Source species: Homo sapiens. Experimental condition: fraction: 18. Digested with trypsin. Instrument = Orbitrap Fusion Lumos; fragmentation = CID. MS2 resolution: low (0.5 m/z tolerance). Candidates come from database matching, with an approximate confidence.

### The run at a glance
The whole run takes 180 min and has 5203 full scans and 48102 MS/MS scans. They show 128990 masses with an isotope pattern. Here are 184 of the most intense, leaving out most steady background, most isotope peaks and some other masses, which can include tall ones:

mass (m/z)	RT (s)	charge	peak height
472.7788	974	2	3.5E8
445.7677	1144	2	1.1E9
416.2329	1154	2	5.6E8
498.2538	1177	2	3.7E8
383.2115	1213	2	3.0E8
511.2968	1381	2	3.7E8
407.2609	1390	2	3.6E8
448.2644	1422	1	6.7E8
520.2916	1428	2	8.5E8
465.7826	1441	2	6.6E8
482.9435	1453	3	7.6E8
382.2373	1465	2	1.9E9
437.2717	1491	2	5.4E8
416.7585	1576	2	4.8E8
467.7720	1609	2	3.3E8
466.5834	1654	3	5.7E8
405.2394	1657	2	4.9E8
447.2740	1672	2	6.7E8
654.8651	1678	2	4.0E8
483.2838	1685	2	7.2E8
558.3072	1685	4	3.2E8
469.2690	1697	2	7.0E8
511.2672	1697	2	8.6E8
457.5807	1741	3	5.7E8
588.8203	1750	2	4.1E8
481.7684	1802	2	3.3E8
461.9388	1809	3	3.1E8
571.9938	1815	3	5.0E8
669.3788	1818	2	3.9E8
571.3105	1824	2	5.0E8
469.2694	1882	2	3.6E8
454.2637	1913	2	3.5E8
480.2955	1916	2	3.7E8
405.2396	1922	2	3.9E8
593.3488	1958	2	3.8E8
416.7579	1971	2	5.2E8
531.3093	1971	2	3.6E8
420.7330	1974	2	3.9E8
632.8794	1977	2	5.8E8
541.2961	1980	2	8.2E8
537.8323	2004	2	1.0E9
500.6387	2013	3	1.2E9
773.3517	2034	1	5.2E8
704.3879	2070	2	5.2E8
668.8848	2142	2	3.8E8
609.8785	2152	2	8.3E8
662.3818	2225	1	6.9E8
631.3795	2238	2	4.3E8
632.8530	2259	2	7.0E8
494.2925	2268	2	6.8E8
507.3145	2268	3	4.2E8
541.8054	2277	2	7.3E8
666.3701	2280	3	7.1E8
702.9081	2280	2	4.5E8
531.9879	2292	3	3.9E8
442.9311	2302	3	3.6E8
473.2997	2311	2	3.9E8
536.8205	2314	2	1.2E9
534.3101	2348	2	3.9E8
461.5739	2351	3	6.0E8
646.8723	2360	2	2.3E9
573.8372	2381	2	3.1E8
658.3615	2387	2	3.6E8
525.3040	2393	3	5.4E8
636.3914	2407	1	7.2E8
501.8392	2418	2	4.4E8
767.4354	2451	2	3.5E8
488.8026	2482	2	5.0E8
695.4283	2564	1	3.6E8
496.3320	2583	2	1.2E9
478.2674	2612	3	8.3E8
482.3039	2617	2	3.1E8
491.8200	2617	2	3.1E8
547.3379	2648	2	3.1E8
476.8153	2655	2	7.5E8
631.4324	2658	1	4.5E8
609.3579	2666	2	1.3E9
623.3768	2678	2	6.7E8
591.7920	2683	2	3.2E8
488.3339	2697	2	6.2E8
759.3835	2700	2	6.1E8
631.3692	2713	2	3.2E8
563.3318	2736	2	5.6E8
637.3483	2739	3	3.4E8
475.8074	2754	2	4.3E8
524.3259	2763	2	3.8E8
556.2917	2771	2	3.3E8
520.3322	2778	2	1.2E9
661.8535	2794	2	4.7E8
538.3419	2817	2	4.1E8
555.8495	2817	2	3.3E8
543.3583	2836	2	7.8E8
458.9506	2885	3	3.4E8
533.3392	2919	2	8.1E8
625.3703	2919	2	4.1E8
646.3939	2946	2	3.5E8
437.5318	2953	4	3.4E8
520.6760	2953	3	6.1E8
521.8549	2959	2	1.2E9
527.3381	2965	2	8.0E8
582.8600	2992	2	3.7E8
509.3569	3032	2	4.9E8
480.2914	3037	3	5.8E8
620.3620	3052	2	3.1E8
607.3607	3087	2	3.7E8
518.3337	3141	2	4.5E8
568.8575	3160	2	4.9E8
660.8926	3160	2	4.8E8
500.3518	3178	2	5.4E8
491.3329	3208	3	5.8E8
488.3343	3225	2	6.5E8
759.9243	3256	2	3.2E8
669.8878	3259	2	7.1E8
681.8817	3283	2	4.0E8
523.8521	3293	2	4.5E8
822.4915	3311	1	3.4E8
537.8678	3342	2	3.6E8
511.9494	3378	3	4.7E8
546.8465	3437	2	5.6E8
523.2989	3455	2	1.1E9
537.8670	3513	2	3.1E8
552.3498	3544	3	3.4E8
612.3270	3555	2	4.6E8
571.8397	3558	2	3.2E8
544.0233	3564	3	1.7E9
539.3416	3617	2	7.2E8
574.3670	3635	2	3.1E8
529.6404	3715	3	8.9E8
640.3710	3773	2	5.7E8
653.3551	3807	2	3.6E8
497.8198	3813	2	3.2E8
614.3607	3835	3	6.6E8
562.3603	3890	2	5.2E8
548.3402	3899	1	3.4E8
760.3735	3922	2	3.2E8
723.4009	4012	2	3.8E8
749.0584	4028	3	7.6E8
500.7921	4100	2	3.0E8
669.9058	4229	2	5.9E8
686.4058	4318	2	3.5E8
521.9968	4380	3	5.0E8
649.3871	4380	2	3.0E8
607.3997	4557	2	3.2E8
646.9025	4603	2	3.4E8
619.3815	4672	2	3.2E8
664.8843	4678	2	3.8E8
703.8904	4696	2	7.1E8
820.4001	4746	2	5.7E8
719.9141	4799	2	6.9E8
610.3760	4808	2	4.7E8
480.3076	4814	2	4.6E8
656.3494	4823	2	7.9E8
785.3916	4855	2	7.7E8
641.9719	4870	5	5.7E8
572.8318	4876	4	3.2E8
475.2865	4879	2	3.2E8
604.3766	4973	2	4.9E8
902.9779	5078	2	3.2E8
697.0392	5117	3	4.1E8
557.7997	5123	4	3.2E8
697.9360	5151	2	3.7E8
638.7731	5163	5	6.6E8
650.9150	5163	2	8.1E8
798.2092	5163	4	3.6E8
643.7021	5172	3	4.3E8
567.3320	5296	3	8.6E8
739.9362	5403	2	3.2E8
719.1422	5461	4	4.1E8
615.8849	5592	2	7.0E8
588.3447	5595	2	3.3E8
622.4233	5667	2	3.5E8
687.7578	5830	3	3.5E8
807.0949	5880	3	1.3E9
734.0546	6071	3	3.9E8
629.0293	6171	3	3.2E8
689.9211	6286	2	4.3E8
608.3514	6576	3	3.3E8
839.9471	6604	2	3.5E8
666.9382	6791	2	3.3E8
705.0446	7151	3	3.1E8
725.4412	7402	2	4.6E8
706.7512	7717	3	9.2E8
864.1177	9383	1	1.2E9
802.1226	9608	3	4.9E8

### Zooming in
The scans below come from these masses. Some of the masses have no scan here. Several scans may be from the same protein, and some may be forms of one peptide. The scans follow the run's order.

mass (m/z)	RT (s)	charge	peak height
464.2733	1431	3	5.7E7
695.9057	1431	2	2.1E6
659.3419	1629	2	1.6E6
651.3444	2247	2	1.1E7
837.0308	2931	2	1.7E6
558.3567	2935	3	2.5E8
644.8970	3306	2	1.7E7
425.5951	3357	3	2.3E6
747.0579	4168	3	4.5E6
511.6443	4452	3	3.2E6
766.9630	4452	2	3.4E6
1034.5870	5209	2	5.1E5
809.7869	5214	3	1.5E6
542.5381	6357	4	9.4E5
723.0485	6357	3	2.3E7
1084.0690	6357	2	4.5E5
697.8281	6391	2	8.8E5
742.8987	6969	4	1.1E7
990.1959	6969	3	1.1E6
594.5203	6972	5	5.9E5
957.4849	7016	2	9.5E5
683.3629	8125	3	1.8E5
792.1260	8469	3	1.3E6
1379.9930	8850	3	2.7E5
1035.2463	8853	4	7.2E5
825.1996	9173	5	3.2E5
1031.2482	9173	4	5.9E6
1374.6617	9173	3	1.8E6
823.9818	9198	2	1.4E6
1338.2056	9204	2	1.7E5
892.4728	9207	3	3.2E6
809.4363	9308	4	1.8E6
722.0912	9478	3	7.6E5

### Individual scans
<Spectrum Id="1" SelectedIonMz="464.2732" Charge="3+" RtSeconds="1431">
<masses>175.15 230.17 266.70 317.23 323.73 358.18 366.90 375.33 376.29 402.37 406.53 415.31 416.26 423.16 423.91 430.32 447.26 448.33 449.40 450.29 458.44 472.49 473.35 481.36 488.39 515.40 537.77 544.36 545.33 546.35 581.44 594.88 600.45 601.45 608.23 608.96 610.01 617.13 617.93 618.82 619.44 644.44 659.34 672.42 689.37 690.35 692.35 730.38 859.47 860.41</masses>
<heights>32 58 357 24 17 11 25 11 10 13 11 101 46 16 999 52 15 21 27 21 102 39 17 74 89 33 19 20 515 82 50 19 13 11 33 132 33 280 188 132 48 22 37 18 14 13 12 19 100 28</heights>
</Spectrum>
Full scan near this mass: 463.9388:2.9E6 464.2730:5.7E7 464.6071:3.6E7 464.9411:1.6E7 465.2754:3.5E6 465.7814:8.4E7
Peak assignments: y1 +R at 175.15 | y2^2 +K[+229.1629] at 266.70 | y3 +S at 619.44 | y4^2 +I at 366.90 | y5^2 +D at 423.91 | y6^2 +Q at 488.39 | b4 at 659.34 | b6 +IS at 859.47 | b6^2 at 430.32 | b7^2 +K[+229.1629] at 608.96 | y2-NH3 at 515.40 | y5-H2O^2 at 415.31 | precursor-H2O^3 at 458.44 | b6 13C at 860.41
Putative peptide: [+229.1629]-EGQDISK[+229.1629]R
Match confidence: probable, 85%
Alternative assignments: [+229.1629]-SLTTITELQR, outside chance, 10%
More than one peptide fits the precursor and some of the fragments.

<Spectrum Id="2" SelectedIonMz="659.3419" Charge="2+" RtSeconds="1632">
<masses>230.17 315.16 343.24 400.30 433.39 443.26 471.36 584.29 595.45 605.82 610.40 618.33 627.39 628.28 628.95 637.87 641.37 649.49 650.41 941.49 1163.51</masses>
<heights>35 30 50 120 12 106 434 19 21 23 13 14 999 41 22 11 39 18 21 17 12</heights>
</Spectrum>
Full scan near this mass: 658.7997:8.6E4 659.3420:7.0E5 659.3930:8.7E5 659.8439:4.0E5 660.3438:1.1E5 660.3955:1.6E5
Peak assignments: y2 +GK[+229.1629] at 433.39 | y6^2 at 471.36 | a3 at 641.37 | precursor-H2O^2 at 650.41
Putative peptide: [+229.1629]-M[+15.9949]YESEGK[+229.1629]
Match confidence: probable, 95%

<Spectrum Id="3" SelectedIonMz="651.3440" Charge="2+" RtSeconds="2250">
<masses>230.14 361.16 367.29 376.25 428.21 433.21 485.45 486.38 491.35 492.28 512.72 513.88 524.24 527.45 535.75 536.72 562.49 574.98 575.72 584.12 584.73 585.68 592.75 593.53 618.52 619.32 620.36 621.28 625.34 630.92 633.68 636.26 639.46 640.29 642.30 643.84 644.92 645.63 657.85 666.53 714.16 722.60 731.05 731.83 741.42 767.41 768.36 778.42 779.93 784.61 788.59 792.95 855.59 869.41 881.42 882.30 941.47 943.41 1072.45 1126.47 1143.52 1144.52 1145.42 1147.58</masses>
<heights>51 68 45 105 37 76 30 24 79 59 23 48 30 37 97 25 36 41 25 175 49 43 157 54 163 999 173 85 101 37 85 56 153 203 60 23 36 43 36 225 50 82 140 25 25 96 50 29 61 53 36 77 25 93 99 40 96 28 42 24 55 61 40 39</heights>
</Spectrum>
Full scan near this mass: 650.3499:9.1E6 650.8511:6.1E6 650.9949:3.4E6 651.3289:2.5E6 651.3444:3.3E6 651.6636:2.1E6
Peak assignments: y1 +K[+229.1629] at 376.25 | y2 +G at 433.21 | y5 +ESE at 778.42 | y6 +Y at 941.47 | b1 +[+229.1629]-M at 361.16 | b2 +Y at 524.24 | b5 +ESE at 869.41 | a3 at 625.34 | precursor-H2O^2 at 642.30
Putative peptide: [+229.1629]-MYESEGK[+229.1629]
Match confidence: probable, 90%

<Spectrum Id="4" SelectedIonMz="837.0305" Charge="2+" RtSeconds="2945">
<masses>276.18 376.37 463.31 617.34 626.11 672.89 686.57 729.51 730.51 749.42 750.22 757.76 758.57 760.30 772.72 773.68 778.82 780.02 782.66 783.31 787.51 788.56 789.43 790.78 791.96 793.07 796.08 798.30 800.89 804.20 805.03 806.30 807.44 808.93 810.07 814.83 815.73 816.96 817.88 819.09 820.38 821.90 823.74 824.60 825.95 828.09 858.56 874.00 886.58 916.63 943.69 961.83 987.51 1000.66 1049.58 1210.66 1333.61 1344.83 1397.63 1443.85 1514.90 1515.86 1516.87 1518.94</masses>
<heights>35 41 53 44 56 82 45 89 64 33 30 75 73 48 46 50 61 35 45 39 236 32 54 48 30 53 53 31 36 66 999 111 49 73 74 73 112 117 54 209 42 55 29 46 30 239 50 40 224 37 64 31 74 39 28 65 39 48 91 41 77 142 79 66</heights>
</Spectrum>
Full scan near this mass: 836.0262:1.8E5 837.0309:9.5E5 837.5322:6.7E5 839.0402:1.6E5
Peak assignments: y1 +K[+229.1629] at 376.37 | y2 +S at 463.31 | y6 at 787.51 | y7 +E at 916.63 | y8 +A at 987.51 | y9 +K[+229.1629] at 1344.83 | y9^2 at 672.89 | b2 +[+229.1629]-VK[+229.1629] at 686.57 | b4 +AE at 886.58 | b5 +G at 943.69 | b8 +PGL at 1210.66 | a3 at 729.51 | a4 at 858.56 | precursor-H2O^2 at 828.09 | y6 13C at 788.56
Putative peptide: [+229.1629]-VK[+229.1629]AEGPGLSK[+229.1629]
Match confidence: secure, 99%

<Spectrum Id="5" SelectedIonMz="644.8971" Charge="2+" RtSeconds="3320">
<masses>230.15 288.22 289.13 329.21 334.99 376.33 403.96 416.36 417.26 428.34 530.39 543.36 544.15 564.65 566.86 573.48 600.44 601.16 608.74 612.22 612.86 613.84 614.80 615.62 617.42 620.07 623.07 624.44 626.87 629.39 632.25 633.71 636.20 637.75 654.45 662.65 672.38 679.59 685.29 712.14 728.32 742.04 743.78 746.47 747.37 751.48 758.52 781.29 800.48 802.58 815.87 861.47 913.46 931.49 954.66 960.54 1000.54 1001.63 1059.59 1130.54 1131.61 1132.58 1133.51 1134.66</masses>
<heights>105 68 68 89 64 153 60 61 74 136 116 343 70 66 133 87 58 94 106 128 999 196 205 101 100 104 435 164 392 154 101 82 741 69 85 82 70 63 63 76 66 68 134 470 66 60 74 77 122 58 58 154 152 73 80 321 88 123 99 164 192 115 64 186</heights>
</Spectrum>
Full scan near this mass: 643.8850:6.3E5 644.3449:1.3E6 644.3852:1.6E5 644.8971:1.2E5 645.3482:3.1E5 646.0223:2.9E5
Peak assignments: y1 +K[+229.1629] at 376.33 | y3 +QL at 617.42 | y4 +E at 746.47 | y5 +D at 861.47 | y6 +V at 960.54 | b1 +[+229.1629]-V at 329.21 | b2 +V at 428.34 | b3 +D at 543.36 | b4 +E at 672.38 | b5 +Q at 800.48 | b6 +L at 913.46 | y3-NH3 at 600.44 | b4-H2O at 654.45 | precursor-H2O^2 at 636.20 | y4 13C at 747.37
Putative peptide: [+229.1629]-VVDEQLK[+229.1629]
Match confidence: secure, 99%

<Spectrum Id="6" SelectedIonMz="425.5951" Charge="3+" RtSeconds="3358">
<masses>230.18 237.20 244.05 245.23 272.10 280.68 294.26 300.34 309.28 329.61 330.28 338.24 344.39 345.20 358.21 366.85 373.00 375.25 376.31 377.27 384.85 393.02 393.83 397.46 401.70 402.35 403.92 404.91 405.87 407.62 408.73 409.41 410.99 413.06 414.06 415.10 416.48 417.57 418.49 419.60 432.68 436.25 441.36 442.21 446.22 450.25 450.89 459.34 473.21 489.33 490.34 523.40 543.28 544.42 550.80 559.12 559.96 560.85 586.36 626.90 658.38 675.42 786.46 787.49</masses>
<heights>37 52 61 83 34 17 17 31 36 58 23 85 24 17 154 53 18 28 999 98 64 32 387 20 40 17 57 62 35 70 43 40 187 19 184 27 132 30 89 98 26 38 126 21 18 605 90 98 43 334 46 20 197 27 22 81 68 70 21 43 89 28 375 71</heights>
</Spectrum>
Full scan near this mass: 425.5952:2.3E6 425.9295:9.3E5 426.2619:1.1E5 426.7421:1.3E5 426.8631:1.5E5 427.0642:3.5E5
Peak assignments: y1 +K[+229.1629] at 376.31 | y2 +L at 489.33 | y2^2 at 245.23 | y4 +DA at 675.42 | y4^2 at 338.24 | y6^2 +LE at 459.34 | b5 at 786.46 | b5^2 at 393.83 | b6^2 +L at 450.25 | y4-NH3 at 658.38 | b6-H2O^2 at 441.36 | a1 at 330.28 | b1 or b4^2 at 358.21 | precursor-H2O^3 at 419.60 | y1 13C at 377.27 | y2 13C at 490.34
Putative peptide: [+229.1629]-QLEDALK[+229.1629]
Match confidence: probable, 90%
Alternative assignments: [+229.1629]-AIEDQLK[+229.1629], outside chance, 5%
More than one peptide fits the precursor and some of the fragments.

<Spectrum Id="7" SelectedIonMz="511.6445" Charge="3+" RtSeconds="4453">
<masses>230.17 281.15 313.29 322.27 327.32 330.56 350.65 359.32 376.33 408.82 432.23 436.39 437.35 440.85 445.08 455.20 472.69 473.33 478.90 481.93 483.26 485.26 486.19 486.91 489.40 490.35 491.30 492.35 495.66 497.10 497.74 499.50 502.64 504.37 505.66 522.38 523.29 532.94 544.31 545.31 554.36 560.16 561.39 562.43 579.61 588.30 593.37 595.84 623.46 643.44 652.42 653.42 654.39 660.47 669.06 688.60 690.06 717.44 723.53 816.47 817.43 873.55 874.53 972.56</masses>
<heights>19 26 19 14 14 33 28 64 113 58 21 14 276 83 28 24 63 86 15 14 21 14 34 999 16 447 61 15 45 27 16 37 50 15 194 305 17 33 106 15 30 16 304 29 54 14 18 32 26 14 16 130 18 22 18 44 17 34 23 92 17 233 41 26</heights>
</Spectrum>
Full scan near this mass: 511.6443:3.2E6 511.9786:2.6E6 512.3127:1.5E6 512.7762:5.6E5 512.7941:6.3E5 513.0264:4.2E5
Peak assignments: y1 +K[+229.1629] at 376.33 | y2 +N at 490.35 | y3 +A at 561.39 | y3^2 at 281.15 | y4 +V at 660.47 | y5 +G at 717.44 | y6^2 +Y at 440.85 | b4 at 554.36 | b5 +V at 653.42 | b6 +Y at 816.47 | b6^2 at 408.82 | b7 +G at 873.55 | b7^2 at 437.35 | b8 +V at 972.56 | b8^2 at 486.91 | b9^2 +A at 522.38 | y2-NH3 at 473.33 | y3-NH3 at 544.31 | precursor-H2O^3 at 505.66 | y2 13C at 491.30 | y3-NH3 13C at 545.31 | y3 13C at 562.43 | b5 13C at 654.39 | b6 13C at 817.43 | b7 13C at 874.53
Putative peptide: [+229.1629]-GPGLVYGVANK[+229.1629]
Match confidence: secure, 99%

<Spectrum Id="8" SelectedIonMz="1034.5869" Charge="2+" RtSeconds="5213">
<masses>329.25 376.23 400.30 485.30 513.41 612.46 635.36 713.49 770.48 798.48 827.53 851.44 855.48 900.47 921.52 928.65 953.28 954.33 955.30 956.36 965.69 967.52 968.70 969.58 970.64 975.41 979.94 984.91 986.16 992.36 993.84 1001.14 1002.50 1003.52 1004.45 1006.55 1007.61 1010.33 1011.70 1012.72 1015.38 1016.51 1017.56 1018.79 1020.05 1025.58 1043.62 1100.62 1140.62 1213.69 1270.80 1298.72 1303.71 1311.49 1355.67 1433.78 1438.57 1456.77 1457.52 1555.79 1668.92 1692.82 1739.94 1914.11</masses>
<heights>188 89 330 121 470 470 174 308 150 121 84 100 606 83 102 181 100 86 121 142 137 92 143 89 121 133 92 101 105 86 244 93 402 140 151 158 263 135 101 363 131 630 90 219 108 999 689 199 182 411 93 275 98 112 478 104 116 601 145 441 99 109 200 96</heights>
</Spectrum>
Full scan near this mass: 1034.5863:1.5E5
Peak assignments: y1 +K[+229.1629] at 376.23 | y4 +STA at 635.36 | y5 +Y at 798.48 | y6 +G at 855.48 | y7 +I at 968.70 | y9 +DG at 1140.62 | y11 +GT at 1298.72 | y12 +G at 1355.67 | y13 +T at 1456.77 | y14 +V at 1555.79 | y15 +I at 1668.92 | y16 +A at 1739.94 | b1 +[+229.1629]-V at 329.25 | b2 +A at 400.30 | b3 +I at 513.41 | b4 +V at 612.46 | b5 +T at 713.49 | b6 +G at 770.48 | b7 +G at 827.53 | b8 +T at 928.65 | b9 +D at 1043.62 | b10 +G at 1100.62 | b11 +I at 1213.69 | b12 +G at 1270.80 | b13 +Y at 1433.78 | b16 +STA at 1692.82 | y8-H2O at 1007.61 | a3 at 485.30 | y7 13C at 969.58
Putative peptide: [+229.1629]-VAIVTGGTDGIGYSTAK[+229.1629]
Match confidence: secure, 99%

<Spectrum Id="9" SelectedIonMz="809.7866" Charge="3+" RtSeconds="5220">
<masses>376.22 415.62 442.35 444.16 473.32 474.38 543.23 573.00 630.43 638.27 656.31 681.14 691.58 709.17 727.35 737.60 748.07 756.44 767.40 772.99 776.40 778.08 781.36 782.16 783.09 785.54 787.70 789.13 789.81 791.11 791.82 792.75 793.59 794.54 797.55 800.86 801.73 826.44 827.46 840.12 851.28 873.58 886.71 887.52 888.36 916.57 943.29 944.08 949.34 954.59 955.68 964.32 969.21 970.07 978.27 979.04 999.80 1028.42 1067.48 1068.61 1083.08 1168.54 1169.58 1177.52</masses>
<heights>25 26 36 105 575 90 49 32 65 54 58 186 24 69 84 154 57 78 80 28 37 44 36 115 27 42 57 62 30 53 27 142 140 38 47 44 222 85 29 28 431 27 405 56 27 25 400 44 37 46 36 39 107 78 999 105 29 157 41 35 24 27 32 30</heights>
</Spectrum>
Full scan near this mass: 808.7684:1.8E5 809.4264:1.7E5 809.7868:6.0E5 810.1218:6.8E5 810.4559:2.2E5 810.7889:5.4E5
Peak assignments: y1 +K[+229.1629] at 376.22 | y2 +P at 473.32 | y4^2 +GK[+229.1629] at 444.16 | y8^2 at 681.14 | y9^2 +I at 737.60 | y10^2 +Q at 801.73 | y11^2 +V at 851.28 | y12^2 +A at 886.71 | y13^2 +L at 943.29 | y15^2 +GL at 1028.42 | b6 at 543.23 | b7 +L at 656.31 | b8 +A at 727.35 | b9 +V at 826.44 | b10 +Q at 954.59 | b11 +I at 1067.48 | b12 +T at 1168.54 | b17^2 at 978.27 | y10-H2O^2 at 792.75 | b7-H2O at 638.27 | b17-H2O^2 at 969.21 | y2 13C at 474.38 | b9 13C at 827.46
Putative peptide: DAGEGLLAVQITDQEGK[+229.1629]PK[+229.1629]
Match confidence: secure, 99%

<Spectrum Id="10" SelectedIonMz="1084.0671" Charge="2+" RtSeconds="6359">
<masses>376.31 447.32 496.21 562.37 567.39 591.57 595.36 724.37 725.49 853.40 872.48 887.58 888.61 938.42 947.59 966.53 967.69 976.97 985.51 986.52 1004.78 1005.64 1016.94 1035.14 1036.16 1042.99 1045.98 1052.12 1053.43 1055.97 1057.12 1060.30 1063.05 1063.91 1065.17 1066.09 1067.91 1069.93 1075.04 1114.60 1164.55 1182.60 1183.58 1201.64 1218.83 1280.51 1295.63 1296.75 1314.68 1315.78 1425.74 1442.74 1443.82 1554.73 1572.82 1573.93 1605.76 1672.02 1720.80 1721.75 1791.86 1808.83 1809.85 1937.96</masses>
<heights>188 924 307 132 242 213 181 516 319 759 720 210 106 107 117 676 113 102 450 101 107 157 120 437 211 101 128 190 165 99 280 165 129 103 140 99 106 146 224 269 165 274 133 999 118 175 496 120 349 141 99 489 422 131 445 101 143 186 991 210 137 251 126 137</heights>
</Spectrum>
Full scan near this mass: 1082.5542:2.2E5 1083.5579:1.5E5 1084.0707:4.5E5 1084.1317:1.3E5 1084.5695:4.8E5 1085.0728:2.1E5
Peak assignments: y1 +K[+229.1629] at 376.31 | y2 +A at 447.32 | y3 +D at 562.37 | y5 +FY at 872.48 | y6 +L at 985.51 | y7 +E at 1114.60 | y8 +S at 1201.64 | y9 +I at 1314.68 | y11 +EE at 1572.82 | y12 +V at 1672.02 | y13 +H at 1808.83 | b2 +[+229.1629]-EH at 496.21 | b3 +V at 595.36 | b4 +E at 724.37 | b5 +E at 853.40 | b6 +I at 966.53 | b7 +S at 1053.43 | b8 +E at 1182.60 | b9 +L at 1295.63 | b10 +F at 1442.74 | b11 +Y at 1605.76 | b12 +D at 1720.80 | b13 +A at 1791.86 | y11-H2O at 1554.73 | b8-H2O at 1164.55 | a3 at 567.39 | precursor-H2O^2 at 1075.04 | b6 13C at 967.69 | y6 13C at 986.52 | y9 13C at 1315.78 | y11 13C at 1573.93 | b12 13C at 1721.75 | y13 13C at 1809.85
Putative peptide: [+229.1629]-EHVEEISELFYDAK[+229.1629]
Match confidence: secure, 99%

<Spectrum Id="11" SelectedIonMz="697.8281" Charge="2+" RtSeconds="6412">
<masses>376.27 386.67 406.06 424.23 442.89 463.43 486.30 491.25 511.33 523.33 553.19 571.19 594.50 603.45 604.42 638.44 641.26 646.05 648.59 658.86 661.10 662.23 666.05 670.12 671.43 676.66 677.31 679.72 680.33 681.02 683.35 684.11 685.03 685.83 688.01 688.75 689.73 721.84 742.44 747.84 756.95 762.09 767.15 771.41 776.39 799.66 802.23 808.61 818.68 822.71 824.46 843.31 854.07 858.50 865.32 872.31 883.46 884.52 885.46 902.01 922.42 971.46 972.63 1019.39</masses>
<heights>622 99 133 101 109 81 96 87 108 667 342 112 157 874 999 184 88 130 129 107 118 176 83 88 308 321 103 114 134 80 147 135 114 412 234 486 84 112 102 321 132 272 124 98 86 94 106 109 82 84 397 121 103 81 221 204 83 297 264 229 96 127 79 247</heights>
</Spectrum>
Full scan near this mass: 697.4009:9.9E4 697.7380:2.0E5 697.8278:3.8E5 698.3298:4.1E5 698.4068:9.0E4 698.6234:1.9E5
Peak assignments: y1 +K[+229.1629] at 376.27 | y2 +F at 523.33 | y3 +D at 638.44 | y5 +EG at 824.46 | y6 +F at 971.46 | y6^2 at 486.30 | y8^2 +FS at 603.45 | b3 +[+42.0106]-M[+15.9949]FS at 424.23 | b4 +F at 571.19 | b7 +EGD at 872.31 | b8 +F at 1019.39 | b3-H2O at 406.06 | b4-H2O at 553.19 | precursor-H2O^2 at 688.75 | y6 13C at 972.63
Putative peptide: [+42.0106]-M[+15.9949]FSFEGDFK[+229.1629]
Match confidence: secure, 99%

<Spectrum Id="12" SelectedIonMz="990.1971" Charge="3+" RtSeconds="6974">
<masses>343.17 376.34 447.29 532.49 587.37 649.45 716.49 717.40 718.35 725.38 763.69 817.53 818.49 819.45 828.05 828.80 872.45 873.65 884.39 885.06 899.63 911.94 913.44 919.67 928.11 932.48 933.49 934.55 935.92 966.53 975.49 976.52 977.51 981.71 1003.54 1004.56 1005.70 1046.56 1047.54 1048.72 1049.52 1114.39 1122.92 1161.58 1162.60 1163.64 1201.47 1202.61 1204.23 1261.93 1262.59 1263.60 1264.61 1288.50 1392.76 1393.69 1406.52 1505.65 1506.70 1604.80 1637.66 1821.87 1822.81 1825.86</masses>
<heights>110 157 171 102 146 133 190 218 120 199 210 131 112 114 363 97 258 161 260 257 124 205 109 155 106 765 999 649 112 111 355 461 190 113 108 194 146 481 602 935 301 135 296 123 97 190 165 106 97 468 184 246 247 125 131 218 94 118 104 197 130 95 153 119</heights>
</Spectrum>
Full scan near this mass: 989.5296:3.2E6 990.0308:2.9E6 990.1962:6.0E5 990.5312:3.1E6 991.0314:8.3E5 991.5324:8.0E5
Relative to scan 10, the neutral mass is about 801.45 Da heavier. Recurring here: scan 10's y1, y2, y5 and y8.
Peak assignments: y1 +K[+229.1629] at 376.34 | y2 +A at 447.29 | y4 +YD at 725.38 | y5 +F at 872.45 | y8 +SEL at 1201.47 | b9^2 at 763.69 | b10^2 +E at 828.05 | b11^2 +I at 884.39 | b12^2 +S at 928.11 | b14^2 +EL at 1048.72 | b15^2 +F at 1122.92 | b17^2 +YD at 1261.93 | a5 at 1003.54 | y7 or b15-NH3^2 at 1114.39 | y8 13C at 1202.61
Putative peptide: [+229.1629]-DSIEK[+229.1629]EHVEEISELFYDAK[+229.1629]
Match confidence: secure, 99%

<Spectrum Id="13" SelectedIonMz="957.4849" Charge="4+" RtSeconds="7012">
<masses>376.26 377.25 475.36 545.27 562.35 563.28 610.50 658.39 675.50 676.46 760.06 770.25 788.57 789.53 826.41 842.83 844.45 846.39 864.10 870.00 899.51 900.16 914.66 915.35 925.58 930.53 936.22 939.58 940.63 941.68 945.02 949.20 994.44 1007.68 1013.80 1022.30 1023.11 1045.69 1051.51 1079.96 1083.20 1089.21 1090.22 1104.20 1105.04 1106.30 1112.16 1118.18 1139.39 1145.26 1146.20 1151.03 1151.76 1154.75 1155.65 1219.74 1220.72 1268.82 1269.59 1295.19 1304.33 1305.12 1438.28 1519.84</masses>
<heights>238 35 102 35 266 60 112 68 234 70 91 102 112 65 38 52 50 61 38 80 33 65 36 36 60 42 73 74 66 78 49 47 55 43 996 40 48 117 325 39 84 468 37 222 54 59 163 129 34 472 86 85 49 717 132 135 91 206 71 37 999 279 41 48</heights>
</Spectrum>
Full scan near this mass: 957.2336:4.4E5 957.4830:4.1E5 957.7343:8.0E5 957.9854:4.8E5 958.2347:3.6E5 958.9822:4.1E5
Peak assignments: y1 +K[+229.1629] at 376.26 | y2 +V at 475.36 | y3 +S at 562.35 | y4 +I at 675.50 | y5 +L at 788.57 | y9 at 1219.74 | y9^2 at 610.50 | y12^2 +PMA at 760.06 | b6 at 994.44 | b11^2 at 899.51 | b14^2 +VM[+15.9949]Y at 1104.20 | b15^2 +T at 1154.75 | b17^2 +PM at 1268.82 | b18^2 +A at 1304.33 | b21^2 +PGN at 1438.28 | b22^2 +Y at 1519.84 | y3-NH3 at 545.27 | y4-NH3 at 658.39 | y1 13C at 377.25 | y3 13C at 563.28 | y4 13C at 676.46 | y5 13C at 789.53 | y9 13C at 1220.72
Putative peptide: [+229.1629]-MDC[+57.0215]QETPEGYK[+229.1629]VM[+15.9949]YTPMAPGNYLISVK[+229.1629] picked at isotope +1
Match confidence: probable, 95%

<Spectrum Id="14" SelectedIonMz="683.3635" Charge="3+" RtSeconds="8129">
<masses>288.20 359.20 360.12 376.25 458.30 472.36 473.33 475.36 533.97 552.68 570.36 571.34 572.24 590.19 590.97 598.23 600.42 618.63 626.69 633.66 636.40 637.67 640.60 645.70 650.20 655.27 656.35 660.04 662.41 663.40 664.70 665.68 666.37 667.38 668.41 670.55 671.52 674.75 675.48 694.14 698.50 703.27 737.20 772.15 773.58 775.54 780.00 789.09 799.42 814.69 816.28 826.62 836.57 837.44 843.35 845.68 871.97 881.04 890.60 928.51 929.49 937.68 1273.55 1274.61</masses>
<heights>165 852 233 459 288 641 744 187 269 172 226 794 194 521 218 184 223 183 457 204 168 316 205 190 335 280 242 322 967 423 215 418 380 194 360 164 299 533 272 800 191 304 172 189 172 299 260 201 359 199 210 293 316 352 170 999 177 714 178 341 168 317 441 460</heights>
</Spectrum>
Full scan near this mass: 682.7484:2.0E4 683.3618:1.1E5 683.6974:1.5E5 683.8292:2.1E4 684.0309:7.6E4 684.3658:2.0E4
Peak assignments: y2 +LR at 288.20 | y4 +IA at 472.36 | y5 +W[+3.9949] at 662.41 | y6 +L at 775.54 | y7 +D at 890.60 | b2 +[+229.1629]-EV at 458.30 | b3 +L at 571.34 | b5 +LD at 799.42 | b6 +E at 928.51 | b9 +DDD at 1273.55 | b9^2 at 637.67 | b10^2 +L at 694.14 | b11^2 +W[+3.9949] at 789.09 | b13^2 +IA at 881.04 | b14^2 +L at 937.68 | b11-H2O^2 at 780.00 | b13-H2O^2 at 871.97 | y3 or b1 at 359.20 | b12-H2O^2 or y14-H2O^2 at 836.57 | y14^2 or b12^2 at 845.68 | b3 13C at 572.24 | y5 13C at 663.40 | b6 13C at 929.49
Putative peptide: [+229.1629]-EVLLDEDDDLW[+3.9949]IALR
Match confidence: probable, 90%

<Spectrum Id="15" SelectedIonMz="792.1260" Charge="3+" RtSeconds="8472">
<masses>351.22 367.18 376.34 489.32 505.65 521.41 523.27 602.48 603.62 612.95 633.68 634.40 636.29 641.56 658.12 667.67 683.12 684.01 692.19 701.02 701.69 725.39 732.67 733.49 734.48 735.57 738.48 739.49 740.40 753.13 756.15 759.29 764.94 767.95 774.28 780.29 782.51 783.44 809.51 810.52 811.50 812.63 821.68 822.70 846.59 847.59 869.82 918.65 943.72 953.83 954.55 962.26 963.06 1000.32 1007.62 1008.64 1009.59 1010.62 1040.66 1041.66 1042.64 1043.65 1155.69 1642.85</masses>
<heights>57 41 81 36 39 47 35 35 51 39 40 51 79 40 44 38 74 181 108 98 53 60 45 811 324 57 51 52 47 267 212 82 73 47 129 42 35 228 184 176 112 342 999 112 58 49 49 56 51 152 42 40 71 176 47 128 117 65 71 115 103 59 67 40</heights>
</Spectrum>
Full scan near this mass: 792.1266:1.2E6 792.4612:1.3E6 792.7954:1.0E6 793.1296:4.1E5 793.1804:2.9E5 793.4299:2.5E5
Peak assignments: y1 +K[+229.1629] at 376.34 | y2 +I at 489.32 | y3 +F at 636.29 | y4 +P at 733.49 | b7 at 1040.66 | b8 +D at 1155.69 | b11^2 +SGT at 701.02 | b12^2 +Q at 764.94 | b13^2 +I at 821.68 | b15^2 +PF at 943.72 | b16^2 +I at 1000.32 | y16-H2O^2 at 1007.62 | b9-H2O^2 at 612.95 | b11-H2O^2 at 692.19 | b12-H2O^2 at 756.15 | b5 or b13-H2O^2 at 812.63 | y4 13C at 734.48
Putative peptide: [+229.1629]-LIINEDLDSGTQIPFIK[+229.1629]
Match confidence: secure, 99%

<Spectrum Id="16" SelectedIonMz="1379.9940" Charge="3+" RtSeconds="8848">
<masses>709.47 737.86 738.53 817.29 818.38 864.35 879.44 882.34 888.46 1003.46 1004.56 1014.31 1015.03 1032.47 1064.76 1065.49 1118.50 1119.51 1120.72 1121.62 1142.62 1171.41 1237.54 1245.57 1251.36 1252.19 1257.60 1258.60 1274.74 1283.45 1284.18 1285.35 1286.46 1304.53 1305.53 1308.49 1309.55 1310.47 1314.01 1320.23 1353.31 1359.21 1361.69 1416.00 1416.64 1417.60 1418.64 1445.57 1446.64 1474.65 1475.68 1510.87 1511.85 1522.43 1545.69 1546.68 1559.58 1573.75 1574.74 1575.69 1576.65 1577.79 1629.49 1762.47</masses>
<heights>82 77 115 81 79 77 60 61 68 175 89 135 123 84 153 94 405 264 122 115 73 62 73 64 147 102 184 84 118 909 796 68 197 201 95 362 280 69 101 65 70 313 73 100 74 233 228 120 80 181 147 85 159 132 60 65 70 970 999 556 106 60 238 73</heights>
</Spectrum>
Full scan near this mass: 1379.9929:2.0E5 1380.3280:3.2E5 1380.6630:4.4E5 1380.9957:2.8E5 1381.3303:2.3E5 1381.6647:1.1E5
Peak assignments: y7 at 882.34 | y11 at 1308.49 | y12 +H at 1445.57 | y17^2 at 1014.31 | y18^2 +T at 1064.76 | y22^2 at 1283.45 | y26^2 at 1510.87 | b5 at 817.29 | b6 +A at 888.46 | b7 +D at 1003.46 | b8 +D at 1118.50 | b9 +W at 1304.53 | b10 +L at 1417.60 | b10^2 at 709.47 | b11 +G at 1474.65 | b11^2 at 737.86 | b12 +V at 1573.75 | b23^2 at 1416.00 | y7-H2O at 864.35 | a12 at 1545.69 | b7 13C at 1004.56 | b8 13C at 1119.51 | b9 13C at 1305.53 | y11 13C at 1309.55 | b10 13C at 1418.64 | b11 13C at 1475.68 | b12 13C at 1574.74
Putative peptide: [+229.1629]-EAMQQADDWLGVPQVITPEEIIHPDVDEHSVM[+15.9949]TY
Match confidence: probable, 90%

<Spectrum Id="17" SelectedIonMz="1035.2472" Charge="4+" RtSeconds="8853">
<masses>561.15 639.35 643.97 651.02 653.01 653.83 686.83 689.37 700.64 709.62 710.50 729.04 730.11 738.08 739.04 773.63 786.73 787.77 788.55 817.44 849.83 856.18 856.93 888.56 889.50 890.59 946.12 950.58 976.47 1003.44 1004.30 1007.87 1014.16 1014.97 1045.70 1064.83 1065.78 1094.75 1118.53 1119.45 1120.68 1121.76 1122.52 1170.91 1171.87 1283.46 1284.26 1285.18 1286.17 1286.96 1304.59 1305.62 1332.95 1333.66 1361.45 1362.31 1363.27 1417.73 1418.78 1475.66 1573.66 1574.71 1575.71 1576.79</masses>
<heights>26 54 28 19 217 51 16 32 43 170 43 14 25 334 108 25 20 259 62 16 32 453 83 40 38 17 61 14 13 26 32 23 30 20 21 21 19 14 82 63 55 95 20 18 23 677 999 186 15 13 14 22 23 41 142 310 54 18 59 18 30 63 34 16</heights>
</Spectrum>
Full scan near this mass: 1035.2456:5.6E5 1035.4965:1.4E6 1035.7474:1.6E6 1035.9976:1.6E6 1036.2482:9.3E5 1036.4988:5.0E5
The same neutral mass as scan 16, in a different charge state and at about the same time. Shared peaks include scan 16's b7, b8, b10^2, b11^2, b12, y17^2, y18^2 and y22^2.
Peak assignments: y17^2 at 1014.16 | y18^2 +T at 1064.83 | y22^2 at 1283.46 | y22^3 at 856.18 | y23^2 +V at 1332.95 | y24^2 +G at 1361.45 | b3 +[+229.1629]-EAM at 561.15 | b4 +Q at 689.37 | b6 +QA at 888.56 | b7 +D at 1003.44 | b8 +D at 1118.53 | b9^2 +W at 653.01 | b10^2 +L at 709.62 | b11^2 +G at 738.08 | b12 +V at 1573.66 | b12^2 at 787.77 | b8 13C at 1119.45
Putative peptide: [+229.1629]-EAMQQADDWLGVPQVITPEEIIHPDVDEHSVM[+15.9949]TY
Match confidence: favoured, 80%

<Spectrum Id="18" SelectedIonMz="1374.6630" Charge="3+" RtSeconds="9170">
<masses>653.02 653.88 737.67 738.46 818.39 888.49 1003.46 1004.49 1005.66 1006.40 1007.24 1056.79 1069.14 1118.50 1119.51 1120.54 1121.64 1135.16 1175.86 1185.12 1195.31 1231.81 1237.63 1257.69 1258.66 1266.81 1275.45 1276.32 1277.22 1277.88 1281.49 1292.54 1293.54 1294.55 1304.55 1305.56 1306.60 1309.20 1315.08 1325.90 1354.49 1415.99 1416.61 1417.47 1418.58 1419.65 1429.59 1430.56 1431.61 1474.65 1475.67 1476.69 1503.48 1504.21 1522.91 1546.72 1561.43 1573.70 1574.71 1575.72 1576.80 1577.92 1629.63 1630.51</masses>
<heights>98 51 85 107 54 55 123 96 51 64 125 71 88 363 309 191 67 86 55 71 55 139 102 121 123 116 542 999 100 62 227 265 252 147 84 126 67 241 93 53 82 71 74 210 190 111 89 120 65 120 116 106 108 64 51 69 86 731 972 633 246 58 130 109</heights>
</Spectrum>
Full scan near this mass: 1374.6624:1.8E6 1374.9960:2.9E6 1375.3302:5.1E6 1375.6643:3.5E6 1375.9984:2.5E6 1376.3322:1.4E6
Relative to scan 16, the neutral mass is about 15.99 Da lighter. Recurring here: scan 16's b6, b7, b8, b9, b11, b12 and b23^2. Shifted by that mass, divided by the ion's charge: that scan's y11 to 1292.54, y12 to 1429.59, y22^2 to 1275.45.
Peak assignments: y11 at 1292.54 | y12 +H at 1429.59 | y21^3 at 818.39 | y22^2 +P at 1275.45 | y32^3 at 1231.81 | b6 at 888.49 | b7 +D at 1003.46 | b8 +D at 1118.50 | b9 +W at 1304.55 | b11 +LG at 1474.65 | b12 +V at 1573.70 | b23^2 at 1415.99 | b7 13C at 1004.49 | b8 13C at 1119.51 | y11 13C at 1293.54 | b11 13C at 1475.67
Putative peptide: [+229.1629]-EAMQQADDWLGVPQVITPEEIIHPDVDEHSVMTY
Match confidence: probable, 90%

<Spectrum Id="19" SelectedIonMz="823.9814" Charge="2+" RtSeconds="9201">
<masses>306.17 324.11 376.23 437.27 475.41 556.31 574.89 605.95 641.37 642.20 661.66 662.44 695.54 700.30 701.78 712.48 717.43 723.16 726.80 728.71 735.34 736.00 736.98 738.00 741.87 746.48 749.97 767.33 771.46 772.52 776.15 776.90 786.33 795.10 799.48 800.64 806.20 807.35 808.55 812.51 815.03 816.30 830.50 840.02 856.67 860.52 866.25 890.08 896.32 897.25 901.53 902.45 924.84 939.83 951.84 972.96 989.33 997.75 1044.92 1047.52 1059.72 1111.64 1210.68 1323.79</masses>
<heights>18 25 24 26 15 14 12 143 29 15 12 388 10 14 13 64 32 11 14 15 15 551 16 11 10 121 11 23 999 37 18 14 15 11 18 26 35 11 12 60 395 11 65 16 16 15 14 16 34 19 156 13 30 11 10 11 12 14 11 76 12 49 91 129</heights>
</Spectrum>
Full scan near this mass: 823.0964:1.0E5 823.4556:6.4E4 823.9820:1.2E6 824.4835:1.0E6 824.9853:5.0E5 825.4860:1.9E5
Peak assignments: y3 +FAS at 324.11 | y4 +I at 437.27 | y7 +PIV at 746.48 | b5 at 717.43 | b6 +I at 830.50 | b7 +A at 901.53 | b9 +PI at 1111.64 | b10 +V at 1210.68 | b11 +I at 1323.79 | b6-H2O at 812.51 | precursor-H2O^2 at 815.03 | b7 13C at 902.45
Putative peptide: [+229.1629]-ALESSIAPIVIFAS
Match confidence: probable, 90%

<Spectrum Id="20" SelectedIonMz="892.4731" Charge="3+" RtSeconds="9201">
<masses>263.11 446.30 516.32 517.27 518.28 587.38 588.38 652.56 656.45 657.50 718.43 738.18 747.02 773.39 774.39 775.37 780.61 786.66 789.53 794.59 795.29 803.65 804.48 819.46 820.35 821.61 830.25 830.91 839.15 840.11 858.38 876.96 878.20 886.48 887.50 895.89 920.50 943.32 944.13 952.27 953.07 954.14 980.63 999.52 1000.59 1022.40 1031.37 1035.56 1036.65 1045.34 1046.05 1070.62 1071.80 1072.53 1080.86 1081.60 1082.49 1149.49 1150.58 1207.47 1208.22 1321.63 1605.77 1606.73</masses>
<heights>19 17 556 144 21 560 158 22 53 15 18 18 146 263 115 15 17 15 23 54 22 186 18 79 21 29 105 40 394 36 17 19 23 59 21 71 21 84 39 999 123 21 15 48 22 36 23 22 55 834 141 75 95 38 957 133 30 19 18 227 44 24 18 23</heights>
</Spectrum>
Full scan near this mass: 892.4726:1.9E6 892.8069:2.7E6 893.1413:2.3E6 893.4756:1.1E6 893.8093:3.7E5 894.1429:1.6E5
Peak assignments: y2 +PF at 263.11 | y4 +PR at 516.32 | y5 +A at 587.38 | y6 +W at 773.39 | y8 +LL at 999.52 | y9 +A at 1070.62 | b2 +[+229.1629]-DT at 446.30 | b4 +PL at 656.45 | b5 +Y at 819.46 | b6 +T at 920.50 | b7 +D at 1035.56 | b10 +NTA at 1321.63 | b12^2 +NG at 747.02 | b13 +I at 1605.77 | b13^2 at 803.65 | b14^2 +A at 839.15 | b16^2 +LL at 952.27 | b17^2 +W at 1045.34 | b18^2 +A at 1080.86 | b20^2 +PR at 1207.47 | b13-H2O^2 at 794.59 | b14-H2O^2 at 830.25 | b16-H2O^2 at 943.32 | b18-H2O^2 at 1071.80 | y4 13C at 517.27 | y5 13C at 588.38 | b4 13C at 657.50 | y6 13C at 774.39 | b5 13C at 820.35 | y8 13C at 1000.59 | b13 13C at 1606.73
Putative peptide: [+229.1629]-DTPLYTDNTANGIALLWAPRPF
Match confidence: secure, 99%

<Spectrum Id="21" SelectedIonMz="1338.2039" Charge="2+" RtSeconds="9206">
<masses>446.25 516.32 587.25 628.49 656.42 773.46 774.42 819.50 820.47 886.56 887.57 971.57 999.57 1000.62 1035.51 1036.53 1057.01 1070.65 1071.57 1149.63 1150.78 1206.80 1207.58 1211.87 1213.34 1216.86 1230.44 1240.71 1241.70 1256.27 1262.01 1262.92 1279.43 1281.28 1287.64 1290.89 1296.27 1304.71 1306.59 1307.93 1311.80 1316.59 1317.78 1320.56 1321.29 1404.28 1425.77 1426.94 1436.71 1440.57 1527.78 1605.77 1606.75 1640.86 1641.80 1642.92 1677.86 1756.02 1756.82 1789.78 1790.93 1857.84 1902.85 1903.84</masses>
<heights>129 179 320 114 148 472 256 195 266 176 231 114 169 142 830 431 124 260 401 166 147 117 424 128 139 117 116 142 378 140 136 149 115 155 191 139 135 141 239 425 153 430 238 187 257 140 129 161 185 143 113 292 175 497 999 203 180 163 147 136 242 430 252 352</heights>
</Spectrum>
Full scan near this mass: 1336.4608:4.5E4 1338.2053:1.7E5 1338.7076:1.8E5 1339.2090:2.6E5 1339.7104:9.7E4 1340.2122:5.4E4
The same neutral mass as scan 20, in a different charge state and at about the same time. Recurring here: scan 20's b7, b13, b20^2, y4, y5, y6, y8 and y9.
Peak assignments: y4 at 516.32 | y5 +A at 587.25 | y6 +W at 773.46 | y7 +L at 886.56 | y8 +L at 999.57 | y9 +A at 1070.65 | y11 +GI at 1240.71 | y13 +AN at 1425.77 | y15 +NT at 1640.86 | y16 +D at 1756.02 | b2 +[+229.1629]-DT at 446.25 | b4 +PL at 656.42 | b5 +Y at 819.50 | b7 +TD at 1035.51 | b8 +N at 1149.63 | b13 at 1605.77 | b15 +AL at 1789.78 | b16 +L at 1902.85 | b20^2 at 1207.58 | b10-NH3 at 1304.71 | a4 at 628.49 | y6 13C at 774.42 | b7 13C at 1036.53 | b8 13C at 1150.78 | b13 13C at 1606.75 | y16 13C at 1756.82 | b16 13C at 1903.84
Putative peptide: [+229.1629]-DTPLYTDNTANGIALLWAPRPF
Match confidence: secure, 99%

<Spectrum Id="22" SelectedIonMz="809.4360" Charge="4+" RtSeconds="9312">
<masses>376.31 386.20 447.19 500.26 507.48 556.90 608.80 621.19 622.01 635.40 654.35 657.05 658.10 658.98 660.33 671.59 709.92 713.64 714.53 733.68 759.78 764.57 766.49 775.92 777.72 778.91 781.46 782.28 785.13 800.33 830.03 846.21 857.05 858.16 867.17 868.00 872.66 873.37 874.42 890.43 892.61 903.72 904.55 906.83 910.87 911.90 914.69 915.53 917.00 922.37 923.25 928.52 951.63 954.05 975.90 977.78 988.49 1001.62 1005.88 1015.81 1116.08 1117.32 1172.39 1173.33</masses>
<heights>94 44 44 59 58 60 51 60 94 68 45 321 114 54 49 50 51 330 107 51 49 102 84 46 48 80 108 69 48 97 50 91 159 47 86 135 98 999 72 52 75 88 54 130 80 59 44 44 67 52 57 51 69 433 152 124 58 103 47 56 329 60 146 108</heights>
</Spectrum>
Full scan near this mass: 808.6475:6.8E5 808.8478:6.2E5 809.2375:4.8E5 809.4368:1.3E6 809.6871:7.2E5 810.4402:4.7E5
Peak assignments: y1 +K[+229.1629] at 376.31 | y2 +M at 507.48 | y3 +Q at 635.40 | y4 +E at 764.57 | y5 +Q at 892.61 | y15^3 at 713.64 | b4 at 671.59 | b12^2 at 800.33 | b14^2 +DL at 914.69 | b17^2 +EC[+57.0215]L at 1116.08 | b18^2 +I at 1172.39 | y6-NH3 at 988.49 | b4-NH3 at 654.35 | b5-H2O at 766.49
Putative peptide: [+229.1629]-VTQILQSPAFREDLEC[+57.0215]LIQEQMK[+229.1629]
Match confidence: probable, 95%

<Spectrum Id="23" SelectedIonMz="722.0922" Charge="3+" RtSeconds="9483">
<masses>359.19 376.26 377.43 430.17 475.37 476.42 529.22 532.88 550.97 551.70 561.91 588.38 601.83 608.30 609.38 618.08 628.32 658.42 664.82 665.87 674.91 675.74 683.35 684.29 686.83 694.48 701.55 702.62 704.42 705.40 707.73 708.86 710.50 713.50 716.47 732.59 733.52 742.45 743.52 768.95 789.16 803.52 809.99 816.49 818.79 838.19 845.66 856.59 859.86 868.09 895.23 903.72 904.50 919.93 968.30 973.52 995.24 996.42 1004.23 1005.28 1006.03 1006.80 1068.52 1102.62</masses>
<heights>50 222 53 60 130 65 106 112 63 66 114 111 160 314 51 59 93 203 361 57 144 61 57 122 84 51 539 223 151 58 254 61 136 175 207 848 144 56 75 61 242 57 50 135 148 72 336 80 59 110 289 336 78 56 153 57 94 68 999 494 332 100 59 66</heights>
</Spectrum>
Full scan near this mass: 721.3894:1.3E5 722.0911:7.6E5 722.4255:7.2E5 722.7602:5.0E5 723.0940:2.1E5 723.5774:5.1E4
Peak assignments: none
Putative peptide: not identified

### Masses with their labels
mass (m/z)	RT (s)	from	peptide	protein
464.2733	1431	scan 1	[+229.1629]-EGQDISK[+229.1629]R	-
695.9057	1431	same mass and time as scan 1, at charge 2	[+229.1629]-EGQDISK[+229.1629]R	-
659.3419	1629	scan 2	[+229.1629]-M[+15.9949]YESEGK[+229.1629]	UACA
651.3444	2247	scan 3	[+229.1629]-MYESEGK[+229.1629]	UACA
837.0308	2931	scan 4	[+229.1629]-VK[+229.1629]AEGPGLSK[+229.1629]	FLNB
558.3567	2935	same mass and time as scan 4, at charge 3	[+229.1629]-VK[+229.1629]AEGPGLSK[+229.1629]	FLNB
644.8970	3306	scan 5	[+229.1629]-VVDEQLK[+229.1629]	CARMIL1
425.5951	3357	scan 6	[+229.1629]-QLEDALK[+229.1629]	UACA
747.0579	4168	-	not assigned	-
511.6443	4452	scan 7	[+229.1629]-GPGLVYGVANK[+229.1629]	FLNB
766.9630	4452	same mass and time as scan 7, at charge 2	[+229.1629]-GPGLVYGVANK[+229.1629]	FLNB
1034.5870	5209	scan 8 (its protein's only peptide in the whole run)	[+229.1629]-VAIVTGGTDGIGYSTAK[+229.1629]	DHRSX (rests on one peptide)
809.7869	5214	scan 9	DAGEGLLAVQITDQEGK[+229.1629]PK[+229.1629]	FLNB
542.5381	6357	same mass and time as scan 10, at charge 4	[+229.1629]-EHVEEISELFYDAK[+229.1629]	RUVBL1
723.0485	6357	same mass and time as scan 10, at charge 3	[+229.1629]-EHVEEISELFYDAK[+229.1629]	RUVBL1
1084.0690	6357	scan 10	[+229.1629]-EHVEEISELFYDAK[+229.1629]	RUVBL1
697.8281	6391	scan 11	[+42.0106]-M[+15.9949]FSFEGDFK[+229.1629]	UBE3C
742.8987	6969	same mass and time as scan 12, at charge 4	[+229.1629]-DSIEK[+229.1629]EHVEEISELFYDAK[+229.1629]	RUVBL1
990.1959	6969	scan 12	[+229.1629]-DSIEK[+229.1629]EHVEEISELFYDAK[+229.1629]	RUVBL1
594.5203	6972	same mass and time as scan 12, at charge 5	[+229.1629]-DSIEK[+229.1629]EHVEEISELFYDAK[+229.1629]	RUVBL1
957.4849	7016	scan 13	[+229.1629]-MDC[+57.0215]QETPEGYK[+229.1629]VM[+15.9949]YTPMAPGNYLISVK[+229.1629] picked at isotope +1	FLNB
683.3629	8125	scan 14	[+229.1629]-EVLLDEDDDLW[+3.9949]IALR	STXBP1
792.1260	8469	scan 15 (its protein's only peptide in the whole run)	[+229.1629]-LIINEDLDSGTQIPFIK[+229.1629]	ARB2A (rests on one peptide)
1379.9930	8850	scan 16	[+229.1629]-EAMQQADDWLGVPQVITPEEIIHPDVDEHSVM[+15.9949]TY	FLNB
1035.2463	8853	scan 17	[+229.1629]-EAMQQADDWLGVPQVITPEEIIHPDVDEHSVM[+15.9949]TY (uncertain)	FLNB, if the peptide is right
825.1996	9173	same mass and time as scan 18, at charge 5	[+229.1629]-EAMQQADDWLGVPQVITPEEIIHPDVDEHSVMTY	FLNB
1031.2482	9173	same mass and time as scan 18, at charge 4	[+229.1629]-EAMQQADDWLGVPQVITPEEIIHPDVDEHSVMTY	FLNB
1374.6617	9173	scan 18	[+229.1629]-EAMQQADDWLGVPQVITPEEIIHPDVDEHSVMTY	FLNB
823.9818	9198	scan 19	[+229.1629]-ALESSIAPIVIFAS	RUVBL1
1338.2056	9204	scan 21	[+229.1629]-DTPLYTDNTANGIALLWAPRPF	PRPF8
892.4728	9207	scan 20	[+229.1629]-DTPLYTDNTANGIALLWAPRPF	PRPF8
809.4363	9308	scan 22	[+229.1629]-VTQILQSPAFREDLEC[+57.0215]LIQEQMK[+229.1629]	ADD3
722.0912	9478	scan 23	not assigned	-

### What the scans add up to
- Scans 2, 3 and 6: 2 peptides of Uveal autoantigen with coiled-coil domains and ankyrin repeats (UACA, Q9BZF9). These scans cover residues 494-500 and 506-512 of its 1416 residues.
- Scans 4, 7, 9, 13, 16 and 18: 5 peptides of Filamin-B (FLNB, O75369). These scans cover residues 200-233, 848-857, 1546-1564, 1828-1838 and 2429-2455 of its 2602 residues. Scan 17 may belong here too.
- Scans 10, 12 and 19: 3 peptides of RuvB-like 1 (RUVBL1, Q9Y265). These scans cover residues 318-331 and 423-441 of its 456 residues.